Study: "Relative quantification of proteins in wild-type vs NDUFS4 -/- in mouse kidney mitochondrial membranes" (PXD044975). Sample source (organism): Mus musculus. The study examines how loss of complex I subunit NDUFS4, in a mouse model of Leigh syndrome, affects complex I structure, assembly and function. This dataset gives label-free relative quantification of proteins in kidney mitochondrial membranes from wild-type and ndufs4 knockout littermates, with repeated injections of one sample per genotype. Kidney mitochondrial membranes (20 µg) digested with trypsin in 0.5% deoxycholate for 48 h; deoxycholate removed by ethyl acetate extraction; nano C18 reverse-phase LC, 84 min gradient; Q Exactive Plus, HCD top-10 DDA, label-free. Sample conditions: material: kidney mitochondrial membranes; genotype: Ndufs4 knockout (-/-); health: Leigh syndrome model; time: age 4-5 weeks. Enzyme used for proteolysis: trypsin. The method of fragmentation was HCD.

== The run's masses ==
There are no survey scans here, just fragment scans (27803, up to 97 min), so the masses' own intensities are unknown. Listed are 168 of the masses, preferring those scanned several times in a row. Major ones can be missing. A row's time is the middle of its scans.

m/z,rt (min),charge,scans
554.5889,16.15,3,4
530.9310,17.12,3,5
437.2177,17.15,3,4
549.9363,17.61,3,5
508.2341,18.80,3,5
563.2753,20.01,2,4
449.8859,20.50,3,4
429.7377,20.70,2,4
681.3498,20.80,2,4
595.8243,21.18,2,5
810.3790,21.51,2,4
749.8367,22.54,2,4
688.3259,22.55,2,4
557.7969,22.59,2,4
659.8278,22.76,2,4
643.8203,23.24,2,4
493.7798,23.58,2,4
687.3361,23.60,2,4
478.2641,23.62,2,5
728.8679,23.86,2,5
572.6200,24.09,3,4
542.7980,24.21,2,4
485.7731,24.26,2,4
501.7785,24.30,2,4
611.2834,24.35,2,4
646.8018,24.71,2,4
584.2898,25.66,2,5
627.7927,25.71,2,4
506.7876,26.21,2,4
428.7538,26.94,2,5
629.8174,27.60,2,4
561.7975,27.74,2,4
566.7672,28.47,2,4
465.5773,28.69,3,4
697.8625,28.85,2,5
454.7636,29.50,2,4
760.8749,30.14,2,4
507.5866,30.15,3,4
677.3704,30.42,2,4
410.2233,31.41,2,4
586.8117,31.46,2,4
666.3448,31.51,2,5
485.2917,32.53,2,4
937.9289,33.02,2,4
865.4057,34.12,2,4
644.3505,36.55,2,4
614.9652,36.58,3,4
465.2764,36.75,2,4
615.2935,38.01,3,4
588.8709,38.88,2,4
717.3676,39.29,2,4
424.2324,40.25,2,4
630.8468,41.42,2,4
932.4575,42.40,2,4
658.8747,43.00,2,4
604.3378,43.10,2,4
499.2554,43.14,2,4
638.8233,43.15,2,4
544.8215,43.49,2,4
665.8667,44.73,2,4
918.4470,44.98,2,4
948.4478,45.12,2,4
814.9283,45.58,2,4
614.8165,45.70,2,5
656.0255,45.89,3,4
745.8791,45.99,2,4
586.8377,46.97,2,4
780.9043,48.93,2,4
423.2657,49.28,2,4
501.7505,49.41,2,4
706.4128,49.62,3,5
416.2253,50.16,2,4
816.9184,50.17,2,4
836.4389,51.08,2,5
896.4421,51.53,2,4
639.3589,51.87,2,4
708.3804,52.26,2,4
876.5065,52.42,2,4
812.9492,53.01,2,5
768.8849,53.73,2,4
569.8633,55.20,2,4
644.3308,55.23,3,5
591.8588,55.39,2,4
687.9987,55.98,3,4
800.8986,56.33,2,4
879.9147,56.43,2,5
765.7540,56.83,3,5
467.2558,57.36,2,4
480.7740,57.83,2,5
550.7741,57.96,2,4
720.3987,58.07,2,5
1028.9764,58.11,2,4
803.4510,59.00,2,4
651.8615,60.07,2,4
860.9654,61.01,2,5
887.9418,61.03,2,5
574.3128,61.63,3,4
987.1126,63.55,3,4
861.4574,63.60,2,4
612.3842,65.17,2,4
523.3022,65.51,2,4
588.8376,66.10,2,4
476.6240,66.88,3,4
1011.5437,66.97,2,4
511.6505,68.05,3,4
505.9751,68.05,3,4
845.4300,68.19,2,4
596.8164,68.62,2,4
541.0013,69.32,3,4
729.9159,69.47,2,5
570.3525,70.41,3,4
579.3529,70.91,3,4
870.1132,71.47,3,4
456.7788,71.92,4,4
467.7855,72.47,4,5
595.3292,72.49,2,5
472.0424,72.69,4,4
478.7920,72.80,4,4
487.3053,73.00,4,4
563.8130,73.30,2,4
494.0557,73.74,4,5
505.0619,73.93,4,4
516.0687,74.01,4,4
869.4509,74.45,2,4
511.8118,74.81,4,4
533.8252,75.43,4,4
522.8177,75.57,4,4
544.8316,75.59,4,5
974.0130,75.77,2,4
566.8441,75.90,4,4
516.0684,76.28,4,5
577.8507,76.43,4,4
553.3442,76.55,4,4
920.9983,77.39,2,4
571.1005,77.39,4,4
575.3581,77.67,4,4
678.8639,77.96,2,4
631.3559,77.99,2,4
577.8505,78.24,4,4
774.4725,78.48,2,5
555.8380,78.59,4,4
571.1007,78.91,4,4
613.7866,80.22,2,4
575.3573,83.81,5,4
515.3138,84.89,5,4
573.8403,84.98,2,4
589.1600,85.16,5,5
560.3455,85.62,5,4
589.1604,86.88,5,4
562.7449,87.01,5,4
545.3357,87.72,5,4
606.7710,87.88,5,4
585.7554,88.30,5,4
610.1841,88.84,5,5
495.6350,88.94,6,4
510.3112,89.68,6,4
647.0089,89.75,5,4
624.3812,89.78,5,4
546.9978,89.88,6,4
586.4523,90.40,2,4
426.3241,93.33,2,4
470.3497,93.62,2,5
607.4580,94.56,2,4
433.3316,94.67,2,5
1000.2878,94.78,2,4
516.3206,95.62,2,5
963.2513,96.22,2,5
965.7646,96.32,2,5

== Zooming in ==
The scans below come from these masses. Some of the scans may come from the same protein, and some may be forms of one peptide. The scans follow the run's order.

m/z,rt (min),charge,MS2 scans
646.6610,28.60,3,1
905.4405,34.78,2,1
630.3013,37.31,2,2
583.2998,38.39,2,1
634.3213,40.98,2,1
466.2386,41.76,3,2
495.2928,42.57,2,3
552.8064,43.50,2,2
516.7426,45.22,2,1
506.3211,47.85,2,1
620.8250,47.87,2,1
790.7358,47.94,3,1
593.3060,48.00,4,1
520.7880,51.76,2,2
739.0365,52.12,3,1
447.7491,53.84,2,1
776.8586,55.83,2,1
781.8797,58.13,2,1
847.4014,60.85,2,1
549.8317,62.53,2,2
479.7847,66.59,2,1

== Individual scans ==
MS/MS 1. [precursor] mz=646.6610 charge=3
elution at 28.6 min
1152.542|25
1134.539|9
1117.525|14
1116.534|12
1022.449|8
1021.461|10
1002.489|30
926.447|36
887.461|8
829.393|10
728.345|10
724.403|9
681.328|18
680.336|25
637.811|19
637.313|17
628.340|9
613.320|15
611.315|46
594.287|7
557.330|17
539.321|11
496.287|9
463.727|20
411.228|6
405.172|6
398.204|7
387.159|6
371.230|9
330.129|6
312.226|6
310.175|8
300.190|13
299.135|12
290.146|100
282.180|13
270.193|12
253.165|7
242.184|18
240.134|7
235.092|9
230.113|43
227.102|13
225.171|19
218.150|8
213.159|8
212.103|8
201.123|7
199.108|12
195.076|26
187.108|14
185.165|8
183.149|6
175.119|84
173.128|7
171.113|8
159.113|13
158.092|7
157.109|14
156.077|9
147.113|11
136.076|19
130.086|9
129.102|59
Putative peptide: TQSVLKEPEPTDTTTYK
Estimated probability: 99%
Also possible: none
Fragment annotation:
129.102 y1-H2O
130.086 y1-NH3
136.076 Y immonium
147.113 y1
212.103 b2-H2O
230.113 b2
282.180 int. SVL-H2O
299.135 b3-H2O
300.190 int. SVL
310.175 y2
371.230 int. LKE
398.204 b4-H2O
411.228 y3
463.727 y8^2+
613.320 y5
728.345 y6
829.393 y7
926.447 y8
1134.539 y10-H2O
1152.542 y10
Looks chimeric with: RLPEDLYNDR, charge 2, m/z 645.82; its peaks: y1 175.119, b2 270.193, y2 290.146, b4 496.287, b5 611.315, y5 680.336, b6 724.403, b7 887.461, y8 1021.461, b9 1116.534

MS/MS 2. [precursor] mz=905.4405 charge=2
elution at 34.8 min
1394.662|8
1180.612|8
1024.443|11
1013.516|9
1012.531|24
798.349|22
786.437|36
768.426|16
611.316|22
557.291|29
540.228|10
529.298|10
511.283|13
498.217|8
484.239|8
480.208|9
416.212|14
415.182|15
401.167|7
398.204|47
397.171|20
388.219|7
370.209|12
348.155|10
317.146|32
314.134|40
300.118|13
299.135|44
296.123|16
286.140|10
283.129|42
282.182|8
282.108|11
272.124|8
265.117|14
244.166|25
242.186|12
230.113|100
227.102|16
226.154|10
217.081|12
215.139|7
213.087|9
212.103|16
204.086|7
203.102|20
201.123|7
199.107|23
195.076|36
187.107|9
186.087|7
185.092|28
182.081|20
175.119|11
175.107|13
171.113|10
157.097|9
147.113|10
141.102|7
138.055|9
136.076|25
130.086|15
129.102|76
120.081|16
Against scan 1, this peptide measures about 128.09 Da lighter. Recurring here: that scan's b2. Moved by the same mass: scan 1's y2 to 182.081 (y1 here), y3 to 283.129 (y2 here), y8 to 798.349 (y7 here), y10 to 1024.443 (y9 here).
Putative peptide: TQSVLKEPEPTDTTTY
Estimated probability: 99%
Also possible: none
Fragment annotation:
136.076 Y immonium
171.113 int. PT-CO
175.107 int. TT-CO
182.081 y1
185.092 int. TT-H2O
187.107 int. SV
199.107 int. PT
203.102 int. TT
212.103 b2-H2O
213.087 b2-NH3
217.081 int. TD
227.102 int. EP
230.113 b2
242.186 int. LK
265.117 y2-H2O
283.129 y2
296.123 int. PTD-H2O
299.135 b3-H2O
300.118 b3-NH3
314.134 int. PTD
317.146 b3
388.219 a4
398.204 b4-H2O
415.182 int. PTDT
416.212 b4
484.239 int. KEPE
511.283 b5-H2O
529.298 b5
540.228 int. PEPTD
768.426 b7-H2O
786.437 b7
798.349 y7
1012.531 b9
1024.443 y9
1394.662 y12

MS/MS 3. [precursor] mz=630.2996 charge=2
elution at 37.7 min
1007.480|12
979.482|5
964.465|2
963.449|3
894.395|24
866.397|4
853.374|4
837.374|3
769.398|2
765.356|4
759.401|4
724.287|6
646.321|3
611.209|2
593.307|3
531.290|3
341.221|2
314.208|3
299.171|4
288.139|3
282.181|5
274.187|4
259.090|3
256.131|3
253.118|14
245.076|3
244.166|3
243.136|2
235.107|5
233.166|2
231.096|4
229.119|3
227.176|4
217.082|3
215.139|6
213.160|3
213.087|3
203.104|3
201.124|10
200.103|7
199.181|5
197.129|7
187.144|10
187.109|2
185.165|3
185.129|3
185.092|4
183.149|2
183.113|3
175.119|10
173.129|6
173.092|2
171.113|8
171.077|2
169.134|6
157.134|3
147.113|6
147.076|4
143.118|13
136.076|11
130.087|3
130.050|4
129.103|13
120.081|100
Putative peptide: AVIGDHGDEIFS
Estimated probability: 99%
Also possible: none
Fragment annotation:
120.081 F immonium
143.118 a2
171.113 b2
185.165 int. VI-CO
213.160 int. VI
215.139 int. EI-CO
217.082 int. DE-CO
235.107 y2-H2O
243.136 int. EI
245.076 int. DE
253.118 y2
341.221 b4
593.307 b6
765.356 b8
866.397 a9
894.395 b9
979.482 a10
1007.480 b10

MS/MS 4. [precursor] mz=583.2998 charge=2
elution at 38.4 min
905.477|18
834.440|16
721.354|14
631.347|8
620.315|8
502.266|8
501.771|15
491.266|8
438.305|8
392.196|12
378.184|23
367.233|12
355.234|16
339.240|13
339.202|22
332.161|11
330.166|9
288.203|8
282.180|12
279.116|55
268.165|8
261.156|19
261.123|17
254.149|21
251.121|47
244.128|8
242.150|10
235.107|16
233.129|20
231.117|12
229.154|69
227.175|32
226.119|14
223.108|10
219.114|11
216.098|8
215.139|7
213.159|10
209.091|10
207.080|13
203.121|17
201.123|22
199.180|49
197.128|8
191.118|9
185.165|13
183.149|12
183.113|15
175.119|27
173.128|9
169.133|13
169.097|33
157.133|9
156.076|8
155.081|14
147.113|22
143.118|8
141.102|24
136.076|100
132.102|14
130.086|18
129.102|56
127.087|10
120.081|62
Putative peptide: YPALTEVMNK
Estimated probability: 99%
Also possible: none
Fragment annotation:
129.102 y1-H2O
130.086 y1-NH3
136.076 Y immonium
147.113 y1
233.129 a2
244.128 y2-NH3
261.123 b2
261.156 y2
282.180 int. PAL
330.166 int. TEV
332.161 b3
392.196 y3
491.266 y4
501.771 y9^2+
721.354 y6
834.440 y7
905.477 y8

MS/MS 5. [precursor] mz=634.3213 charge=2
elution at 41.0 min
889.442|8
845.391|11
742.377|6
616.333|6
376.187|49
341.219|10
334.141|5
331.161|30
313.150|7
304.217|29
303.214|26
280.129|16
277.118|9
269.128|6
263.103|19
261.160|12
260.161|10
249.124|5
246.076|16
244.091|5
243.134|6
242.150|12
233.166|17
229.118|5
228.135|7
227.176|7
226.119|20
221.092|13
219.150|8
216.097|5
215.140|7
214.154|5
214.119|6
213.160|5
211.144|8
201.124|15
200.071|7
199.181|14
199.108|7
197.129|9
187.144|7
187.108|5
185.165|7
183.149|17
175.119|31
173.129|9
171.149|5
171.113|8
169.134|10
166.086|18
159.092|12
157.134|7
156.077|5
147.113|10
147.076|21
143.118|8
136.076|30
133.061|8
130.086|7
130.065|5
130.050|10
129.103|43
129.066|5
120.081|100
Putative peptide: LKENQEFVNF
Estimated probability: 70%
Also possible: none
Fragment annotation:
120.081 F immonium
166.086 y1
263.103 y2-NH3
280.129 y2
742.377 b6
889.442 b7

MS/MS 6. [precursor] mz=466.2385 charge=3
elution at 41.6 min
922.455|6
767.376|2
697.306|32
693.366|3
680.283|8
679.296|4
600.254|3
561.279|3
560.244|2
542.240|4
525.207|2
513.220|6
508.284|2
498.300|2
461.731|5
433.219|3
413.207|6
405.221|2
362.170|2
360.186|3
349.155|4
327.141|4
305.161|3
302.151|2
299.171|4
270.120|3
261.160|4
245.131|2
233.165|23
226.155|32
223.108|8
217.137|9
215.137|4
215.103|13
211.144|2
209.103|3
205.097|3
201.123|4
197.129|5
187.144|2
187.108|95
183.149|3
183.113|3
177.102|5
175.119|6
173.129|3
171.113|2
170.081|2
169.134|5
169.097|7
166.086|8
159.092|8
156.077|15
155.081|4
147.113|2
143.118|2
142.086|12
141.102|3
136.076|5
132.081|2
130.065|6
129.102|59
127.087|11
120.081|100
Putative peptide: unknown

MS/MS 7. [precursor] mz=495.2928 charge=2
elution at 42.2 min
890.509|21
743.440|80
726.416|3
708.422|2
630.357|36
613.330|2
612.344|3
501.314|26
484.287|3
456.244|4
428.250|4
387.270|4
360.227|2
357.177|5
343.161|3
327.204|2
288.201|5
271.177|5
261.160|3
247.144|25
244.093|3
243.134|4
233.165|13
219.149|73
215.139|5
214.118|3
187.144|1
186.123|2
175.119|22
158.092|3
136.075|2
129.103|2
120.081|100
Putative peptide: VFLENVIR
Estimated probability: 99%
Also possible: none
Fragment annotation:
120.081 F immonium
158.092 y1-NH3
175.119 y1
186.123 int. NV-CO
214.118 int. NV
215.139 int. LE-CO
219.149 a2
233.165 int. FL-CO
243.134 int. LE
244.093 int. EN
247.144 b2
261.160 int. FL
271.177 y2-NH3
288.201 y2
327.204 int. NVI
343.161 int. ENV
357.177 int. LEN
360.227 b3
387.270 y3
456.244 int. LENV
484.287 y4-NH3
501.314 y4
612.344 y5-H2O
613.330 y5-NH3
630.357 y5
726.416 y6-NH3
743.440 y6
890.509 y7

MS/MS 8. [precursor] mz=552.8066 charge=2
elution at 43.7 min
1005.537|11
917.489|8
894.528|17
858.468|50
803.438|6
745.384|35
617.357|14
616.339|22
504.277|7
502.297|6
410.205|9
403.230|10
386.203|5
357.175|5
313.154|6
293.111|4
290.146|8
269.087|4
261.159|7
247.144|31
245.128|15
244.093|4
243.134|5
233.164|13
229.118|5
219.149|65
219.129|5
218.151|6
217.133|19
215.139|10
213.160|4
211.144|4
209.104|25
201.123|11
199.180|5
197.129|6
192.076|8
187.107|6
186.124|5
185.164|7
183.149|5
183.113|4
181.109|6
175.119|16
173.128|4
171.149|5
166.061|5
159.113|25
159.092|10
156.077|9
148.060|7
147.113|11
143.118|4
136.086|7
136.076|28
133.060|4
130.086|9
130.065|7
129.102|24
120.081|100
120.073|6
Relative to scan 7, this peptide measures about 115.03 Da heavier. The peaks in common include scan 7's b2. Moved by the same mass: scan 7's y1 to 290.146 (y2 here), y2 to 403.230 (y3 here), y3 to 502.297 (y4 here), y4 to 616.339 (y5 here), y5 to 745.384 (y6 here).
Putative peptide: VFLENVIRD
Estimated probability: 99%
Also possible: none
Fragment annotation:
120.081 F immonium
185.164 int. VI-CO
213.160 int. VI
215.139 int. LE-CO
219.149 a2
233.164 int. FL-CO
243.134 int. LE
244.093 int. EN
247.144 b2
261.159 int. FL
290.146 y2
357.175 int. LEN
386.203 y3-NH3
403.230 y3
502.297 y4
616.339 y5
745.384 y6
858.468 y7
1005.537 y8

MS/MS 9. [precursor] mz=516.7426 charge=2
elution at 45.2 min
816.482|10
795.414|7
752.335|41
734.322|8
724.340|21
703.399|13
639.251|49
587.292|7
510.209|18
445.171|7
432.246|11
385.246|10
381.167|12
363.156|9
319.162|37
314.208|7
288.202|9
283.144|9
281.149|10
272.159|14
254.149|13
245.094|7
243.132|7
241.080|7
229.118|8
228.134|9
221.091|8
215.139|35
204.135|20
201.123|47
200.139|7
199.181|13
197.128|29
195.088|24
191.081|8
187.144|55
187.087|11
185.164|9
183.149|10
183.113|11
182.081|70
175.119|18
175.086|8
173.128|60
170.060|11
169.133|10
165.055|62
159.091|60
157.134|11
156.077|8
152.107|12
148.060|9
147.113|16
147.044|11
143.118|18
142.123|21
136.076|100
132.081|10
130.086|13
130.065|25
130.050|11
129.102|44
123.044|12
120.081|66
Putative peptide: HGWEELVY
Estimated probability: 99%
Also possible: none
Fragment annotation:
136.076 Y immonium
159.091 W immonium
182.081 y1
195.088 b2
281.149 y2
363.156 b3-H2O
381.167 b3
445.171 int. WEE
510.209 b4
639.251 b5
724.340 a6
734.322 b6-H2O
752.335 b6

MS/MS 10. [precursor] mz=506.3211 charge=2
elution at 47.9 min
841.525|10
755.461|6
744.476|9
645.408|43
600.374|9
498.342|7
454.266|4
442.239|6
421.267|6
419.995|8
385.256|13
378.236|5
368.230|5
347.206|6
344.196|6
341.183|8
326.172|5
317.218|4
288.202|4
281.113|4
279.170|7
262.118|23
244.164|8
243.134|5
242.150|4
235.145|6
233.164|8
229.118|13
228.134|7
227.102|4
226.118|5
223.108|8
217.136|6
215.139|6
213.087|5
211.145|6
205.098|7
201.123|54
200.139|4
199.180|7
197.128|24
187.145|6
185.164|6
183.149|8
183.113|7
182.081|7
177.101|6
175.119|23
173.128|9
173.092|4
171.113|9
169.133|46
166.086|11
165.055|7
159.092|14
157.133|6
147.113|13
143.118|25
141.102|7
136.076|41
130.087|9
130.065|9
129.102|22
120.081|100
Putative peptide: AVPVFIPLR
Estimated probability: 99%
Also possible: none
Fragment annotation:
120.081 F immonium
143.118 a2
171.113 b2
175.119 y1
288.202 y2
344.196 int. PVF
368.230 y3-NH3
385.256 y3
421.267 y7^2+
498.342 y4
645.408 y5
744.476 y6
841.525 y7

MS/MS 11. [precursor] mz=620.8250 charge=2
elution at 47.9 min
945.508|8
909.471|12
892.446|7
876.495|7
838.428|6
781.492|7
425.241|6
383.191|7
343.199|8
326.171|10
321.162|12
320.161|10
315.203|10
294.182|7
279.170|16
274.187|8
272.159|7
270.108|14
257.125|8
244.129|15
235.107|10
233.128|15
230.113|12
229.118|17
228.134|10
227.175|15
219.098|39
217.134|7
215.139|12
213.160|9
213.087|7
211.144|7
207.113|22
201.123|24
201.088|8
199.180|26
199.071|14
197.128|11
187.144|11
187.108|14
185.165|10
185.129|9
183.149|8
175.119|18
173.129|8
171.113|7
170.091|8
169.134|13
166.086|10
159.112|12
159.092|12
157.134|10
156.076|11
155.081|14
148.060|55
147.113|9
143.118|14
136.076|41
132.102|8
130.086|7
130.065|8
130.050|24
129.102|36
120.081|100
Putative peptide: IGPVEVENALAE
Estimated probability: 90%
Also possible: none
Fragment annotation:
130.050 y1-H2O
143.118 a2
148.060 y1
171.113 b2
201.088 y2-H2O
219.098 y2
838.428 b8
892.446 b9-NH3
909.471 b9

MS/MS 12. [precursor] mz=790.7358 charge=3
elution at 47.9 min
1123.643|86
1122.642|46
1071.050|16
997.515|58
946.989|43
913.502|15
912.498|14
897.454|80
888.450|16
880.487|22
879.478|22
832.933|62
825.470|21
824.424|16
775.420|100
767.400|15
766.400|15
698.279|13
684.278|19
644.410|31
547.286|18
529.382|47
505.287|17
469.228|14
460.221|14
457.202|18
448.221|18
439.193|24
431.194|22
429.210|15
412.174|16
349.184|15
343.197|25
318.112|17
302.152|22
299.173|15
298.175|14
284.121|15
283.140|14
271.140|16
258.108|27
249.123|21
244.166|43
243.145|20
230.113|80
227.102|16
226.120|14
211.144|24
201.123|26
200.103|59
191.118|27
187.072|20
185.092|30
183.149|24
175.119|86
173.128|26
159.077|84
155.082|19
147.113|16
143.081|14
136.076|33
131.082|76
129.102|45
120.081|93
Putative peptide: SAAFTVEN(+0.98)GSTIRFEDDLIKR
Estimated probability: 99%
Also possible: none
Fragment annotation:
120.081 F immonium
131.082 a2
143.081 int. AA
159.077 b2
173.128 int. TV-CO
175.119 y1
201.123 int. TV
230.113 b3
249.123 int. FT
460.221 b5-H2O
529.382 y4
644.410 y5
775.420 y13^2+
824.424 y14-NH3^2+
832.933 y14^2+
888.450 y15-H2O^2+
897.454 y15^2+
946.989 y16^2+
997.515 y17^2+
1071.050 y18^2+

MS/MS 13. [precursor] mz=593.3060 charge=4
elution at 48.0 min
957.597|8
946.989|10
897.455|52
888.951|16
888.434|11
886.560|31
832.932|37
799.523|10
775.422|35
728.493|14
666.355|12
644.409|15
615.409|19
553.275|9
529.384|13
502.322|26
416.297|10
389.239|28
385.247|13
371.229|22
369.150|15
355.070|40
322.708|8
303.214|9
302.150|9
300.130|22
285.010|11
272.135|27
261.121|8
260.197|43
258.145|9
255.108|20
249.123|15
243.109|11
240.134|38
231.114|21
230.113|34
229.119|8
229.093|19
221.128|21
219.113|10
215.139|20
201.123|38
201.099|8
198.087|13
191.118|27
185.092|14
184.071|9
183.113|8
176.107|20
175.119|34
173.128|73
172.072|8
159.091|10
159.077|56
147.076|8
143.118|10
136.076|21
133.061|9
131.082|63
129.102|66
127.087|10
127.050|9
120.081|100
The same neutral mass as scan 12, in a different charge state and at about the same time. The peaks in common include scan 12's b3, y1, y4, y5, y13^2+, y14^2+, y15^2+ and y16^2+.
Putative peptide: SAAFTVEN(+0.98)GSTIRFEDDLIKR
Estimated probability: 98%
Also possible: none
Fragment annotation:
120.081 F immonium
131.082 a2
159.077 b2
175.119 y1
230.113 b3
303.214 y2
322.708 y5^2+
416.297 y3
529.384 y4
644.409 y5
775.422 y13^2+
832.932 y14^2+
897.455 y15^2+
946.989 y16^2+

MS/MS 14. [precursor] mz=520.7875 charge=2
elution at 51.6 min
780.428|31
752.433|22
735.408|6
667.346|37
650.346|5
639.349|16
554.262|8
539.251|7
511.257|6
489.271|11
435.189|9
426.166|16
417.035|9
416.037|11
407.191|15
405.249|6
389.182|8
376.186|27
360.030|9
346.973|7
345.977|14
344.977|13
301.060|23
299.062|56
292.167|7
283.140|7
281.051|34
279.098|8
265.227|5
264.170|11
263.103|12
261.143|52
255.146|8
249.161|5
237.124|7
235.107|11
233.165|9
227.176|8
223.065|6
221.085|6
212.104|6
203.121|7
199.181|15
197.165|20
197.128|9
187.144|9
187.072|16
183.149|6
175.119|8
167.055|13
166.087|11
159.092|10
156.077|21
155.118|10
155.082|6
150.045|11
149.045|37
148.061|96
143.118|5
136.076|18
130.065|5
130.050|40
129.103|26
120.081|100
Putative peptide: KYDFLIIE
Estimated probability: 99%
Also possible: none
Fragment annotation:
120.081 F immonium
130.050 y1-H2O
136.076 Y immonium
148.061 y1
261.143 y2
264.170 a2
292.167 b2
376.186 int. DFL
389.182 b3-H2O
407.191 b3
426.166 int. YDF
489.271 int. DFLI
539.251 int. YDFL
554.262 b4
639.349 a5
667.346 b5
752.433 a6
780.428 b6

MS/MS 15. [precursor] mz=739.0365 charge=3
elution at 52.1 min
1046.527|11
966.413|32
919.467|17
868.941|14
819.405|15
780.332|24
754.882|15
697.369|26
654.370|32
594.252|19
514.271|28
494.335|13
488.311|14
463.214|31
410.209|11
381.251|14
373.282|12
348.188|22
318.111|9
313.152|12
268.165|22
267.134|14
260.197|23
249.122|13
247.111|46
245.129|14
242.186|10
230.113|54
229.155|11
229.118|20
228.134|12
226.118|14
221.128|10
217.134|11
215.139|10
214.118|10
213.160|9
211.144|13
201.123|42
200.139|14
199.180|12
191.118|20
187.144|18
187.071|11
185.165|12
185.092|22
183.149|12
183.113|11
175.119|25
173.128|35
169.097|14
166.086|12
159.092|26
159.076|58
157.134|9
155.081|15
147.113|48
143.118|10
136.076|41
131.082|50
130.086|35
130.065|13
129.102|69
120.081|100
Putative peptide: SAAFTVEN(+0.98)GSTIRFEDDLIK isolated at M+1
Estimated probability: 85%
Also possible: none
Fragment annotation:
120.081 F immonium
129.102 y1-H2O
130.086 y1-NH3
131.082 a2
147.113 y1
159.076 b2
187.144 y3^2+
230.113 b3
242.186 y2-H2O
260.197 y2
373.282 y3
488.311 y4
697.369 y12^2+
754.882 y13^2+
819.405 y14^2+
868.941 y15^2+
919.467 y16^2+

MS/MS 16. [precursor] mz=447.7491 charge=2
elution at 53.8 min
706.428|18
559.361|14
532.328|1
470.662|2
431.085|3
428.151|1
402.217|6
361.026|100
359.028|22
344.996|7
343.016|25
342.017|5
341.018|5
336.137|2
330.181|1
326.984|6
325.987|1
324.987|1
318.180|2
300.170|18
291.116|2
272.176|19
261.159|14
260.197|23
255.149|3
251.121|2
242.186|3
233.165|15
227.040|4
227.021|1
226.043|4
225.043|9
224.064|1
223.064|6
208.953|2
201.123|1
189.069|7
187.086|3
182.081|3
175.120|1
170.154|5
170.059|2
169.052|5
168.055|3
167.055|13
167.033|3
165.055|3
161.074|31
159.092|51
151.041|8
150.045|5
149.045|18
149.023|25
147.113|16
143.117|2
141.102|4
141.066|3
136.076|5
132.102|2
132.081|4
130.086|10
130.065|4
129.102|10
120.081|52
Putative peptide: GMFLWIK
Estimated probability: 80%
Also possible: none
Fragment annotation:
120.081 F immonium
129.102 y1-H2O
130.086 y1-NH3
147.113 y1
159.092 W immonium
161.074 a2
189.069 b2
242.186 y2-H2O
260.197 y2
336.137 b3
559.361 y4
706.428 y5

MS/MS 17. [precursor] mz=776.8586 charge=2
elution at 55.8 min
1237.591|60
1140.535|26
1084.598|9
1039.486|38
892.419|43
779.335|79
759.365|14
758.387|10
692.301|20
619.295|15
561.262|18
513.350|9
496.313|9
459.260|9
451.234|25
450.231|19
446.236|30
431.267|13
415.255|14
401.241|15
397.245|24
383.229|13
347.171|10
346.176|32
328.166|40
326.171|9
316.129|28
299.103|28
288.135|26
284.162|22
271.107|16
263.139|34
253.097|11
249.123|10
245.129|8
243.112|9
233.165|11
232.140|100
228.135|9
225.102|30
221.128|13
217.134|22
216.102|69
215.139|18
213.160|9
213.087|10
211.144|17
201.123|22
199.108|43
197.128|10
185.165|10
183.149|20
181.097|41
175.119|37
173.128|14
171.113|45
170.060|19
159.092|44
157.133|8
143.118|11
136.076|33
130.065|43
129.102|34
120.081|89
Putative peptide: WEPTFLSMDVDGR
Estimated probability: 99%
Also possible: none
Fragment annotation:
120.081 F immonium
159.092 W immonium
171.113 int. PT-CO
173.128 int. LS-CO
175.119 y1
181.097 int. PT-H2O
199.108 int. PT
201.123 int. LS
221.128 int. TF-CO
232.140 y2
249.123 int. TF
288.135 a2
316.129 b2
328.166 int. PTF-H2O
346.176 int. PTF
347.171 y3
446.236 y4
459.260 int. PTFL
561.262 y5
619.295 y11^2+
692.301 y6
779.335 y7
892.419 y8
1039.486 y9
1140.535 y10
1237.591 y11

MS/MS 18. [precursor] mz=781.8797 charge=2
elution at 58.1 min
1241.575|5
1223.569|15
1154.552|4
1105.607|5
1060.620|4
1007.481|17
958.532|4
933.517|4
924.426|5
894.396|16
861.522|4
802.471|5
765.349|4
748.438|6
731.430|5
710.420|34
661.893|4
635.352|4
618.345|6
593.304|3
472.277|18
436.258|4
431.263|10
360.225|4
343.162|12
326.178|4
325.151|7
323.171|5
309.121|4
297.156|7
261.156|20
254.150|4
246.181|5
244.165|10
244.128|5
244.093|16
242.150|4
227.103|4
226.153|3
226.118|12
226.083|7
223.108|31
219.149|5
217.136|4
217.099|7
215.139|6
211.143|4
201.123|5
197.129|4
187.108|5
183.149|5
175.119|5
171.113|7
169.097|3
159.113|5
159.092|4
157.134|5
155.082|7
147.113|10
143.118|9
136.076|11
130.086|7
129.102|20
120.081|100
Compared with scan 3, this peptide measures about 303.16 Da heavier. The peaks in common include that scan's b2, b6, b8, b9 and b10.
Putative peptide: AVIGDHGDEIFSVFG
Estimated probability: 99%
Also possible: none
Fragment annotation:
120.081 F immonium
143.118 a2
171.113 b2
223.108 y2
593.304 b6
765.349 b8
894.396 b9
1007.481 b10
1154.552 b11
1223.569 b12-H2O
1241.575 b12

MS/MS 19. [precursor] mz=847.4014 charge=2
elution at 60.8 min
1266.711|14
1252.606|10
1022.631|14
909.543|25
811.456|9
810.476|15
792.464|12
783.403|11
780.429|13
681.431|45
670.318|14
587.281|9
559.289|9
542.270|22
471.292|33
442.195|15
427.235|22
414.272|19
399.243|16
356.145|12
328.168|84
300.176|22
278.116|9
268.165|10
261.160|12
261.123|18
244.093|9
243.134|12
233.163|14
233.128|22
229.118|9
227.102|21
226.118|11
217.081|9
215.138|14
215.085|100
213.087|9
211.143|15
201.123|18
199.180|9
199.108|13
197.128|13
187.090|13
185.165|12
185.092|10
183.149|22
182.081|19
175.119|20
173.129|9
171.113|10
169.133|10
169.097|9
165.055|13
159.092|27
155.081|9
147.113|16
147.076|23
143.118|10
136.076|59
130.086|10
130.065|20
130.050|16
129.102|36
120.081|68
Putative peptide: KYDFLIIEDDPYY
Estimated probability: 50%
Also possible: none
Fragment annotation:
120.081 F immonium
136.076 Y immonium
182.081 y1
442.195 y3
780.429 b6
1252.606 b10

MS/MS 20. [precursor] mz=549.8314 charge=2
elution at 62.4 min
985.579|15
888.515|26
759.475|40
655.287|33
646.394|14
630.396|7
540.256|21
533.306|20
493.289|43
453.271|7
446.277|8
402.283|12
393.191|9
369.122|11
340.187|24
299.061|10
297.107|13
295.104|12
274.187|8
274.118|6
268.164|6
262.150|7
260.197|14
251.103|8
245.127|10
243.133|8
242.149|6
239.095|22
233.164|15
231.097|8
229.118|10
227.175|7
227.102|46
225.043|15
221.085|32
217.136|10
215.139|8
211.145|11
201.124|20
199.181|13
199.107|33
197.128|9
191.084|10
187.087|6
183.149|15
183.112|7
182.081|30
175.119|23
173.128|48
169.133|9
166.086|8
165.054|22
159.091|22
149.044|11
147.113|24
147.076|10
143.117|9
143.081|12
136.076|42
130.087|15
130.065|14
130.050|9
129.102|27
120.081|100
Putative peptide: IPELLSWLK
Estimated probability: 99%
Also possible: none
Fragment annotation:
129.102 y1-H2O
130.087 y1-NH3
147.113 y1
159.091 W immonium
183.149 a2
211.145 b2
260.197 y2
340.187 b3
446.277 y3
453.271 b4
493.289 y8^2+
533.306 y4
646.394 y5
759.475 y6
888.515 y7
985.579 y8

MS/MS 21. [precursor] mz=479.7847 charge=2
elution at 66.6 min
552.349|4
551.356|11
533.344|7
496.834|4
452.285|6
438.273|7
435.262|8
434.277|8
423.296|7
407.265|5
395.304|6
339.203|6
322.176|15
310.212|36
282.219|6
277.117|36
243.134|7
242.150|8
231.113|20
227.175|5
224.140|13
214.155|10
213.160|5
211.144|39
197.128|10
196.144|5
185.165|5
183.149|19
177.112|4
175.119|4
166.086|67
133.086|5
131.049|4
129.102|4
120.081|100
Putative peptide: LPQLLLDF
Estimated probability: 95%
Also possible: none
Fragment annotation:
120.081 F immonium
166.086 y1
183.149 a2
211.144 b2
214.155 int. QL-CO
227.175 int. LL
242.150 int. QL
322.176 b3-NH3
339.203 b3
434.277 b4-H2O
435.262 b4-NH3
452.285 b4

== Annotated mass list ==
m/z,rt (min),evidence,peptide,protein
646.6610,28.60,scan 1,TQSVLKEPEPTDTTTYK,Ndufv3
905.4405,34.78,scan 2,TQSVLKEPEPTDTTTY,Ndufv3
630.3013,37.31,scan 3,AVIGDHGDEIFS,Ces1d
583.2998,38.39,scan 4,YPALTEVMNK,Nipsnap2
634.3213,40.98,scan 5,LKENQEFVNF (uncertain),"Nipsnap2, if the peptide is right"
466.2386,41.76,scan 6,unassigned,-
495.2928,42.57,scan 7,VFLENVIR,H4c1
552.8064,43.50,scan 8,VFLENVIRD,H4c1
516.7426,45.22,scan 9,HGWEELVY,Nipsnap2
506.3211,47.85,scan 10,AVPVFIPLR,Kyat3
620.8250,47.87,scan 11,IGPVEVENALAE,Acsm1
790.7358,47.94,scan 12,SAAFTVEN(+0.98)GSTIRFEDDLIKR,Aadat
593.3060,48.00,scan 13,SAAFTVEN(+0.98)GSTIRFEDDLIKR,Aadat
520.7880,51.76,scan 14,KYDFLIIE,Aadat
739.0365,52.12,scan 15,SAAFTVEN(+0.98)GSTIRFEDDLIK isolated at M+1,Aadat
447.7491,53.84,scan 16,GMFLWIK (uncertain),"Aadat, if the peptide is right"
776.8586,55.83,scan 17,WEPTFLSMDVDGR,Aadat
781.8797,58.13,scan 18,AVIGDHGDEIFSVFG,Ces1d
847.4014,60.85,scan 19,KYDFLIIEDDPYY (uncertain),"Aadat, if the peptide is right"
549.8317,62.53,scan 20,IPELLSWLK,Aadat
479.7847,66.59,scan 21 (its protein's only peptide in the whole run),LPQLLLDF,Cenpx (rests on one peptide)

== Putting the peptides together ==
- Scans 1 and 2: 2 peptides of NADH dehydrogenase [ubiquinone] flavoprotein 3, mitochondrial (Ndufv3, Q8BK30). These scans cover residues 52-68 of its 104 residues.
- Scans 3 and 18: 2 peptides of Carboxylesterase 1D (Ces1d, Q8VCT4). These scans cover residues 461-475 of its 565 residues.
- Scans 4 and 9: 2 peptides of Protein NipSnap homolog 2 (Nipsnap2, O55126). These scans cover residues 129-138 and 251-258 of its 281 residues. Scan 5 may belong here too.
- Scans 7 and 8: 2 peptides of Histone H4 (H4c1, P62806). These scans cover residues 61-69 of its 103 residues.
- Scans 12, 13, 14, 15, 17 and 20: 5 peptides of Kynurenine/alpha-aminoadipate aminotransferase, mitochondrial (Aadat, Q9WVM8). These scans cover residues 50-70, 80-88, 222-229 and 242-254 of its 425 residues. Scans 16 and 19 may belong here too.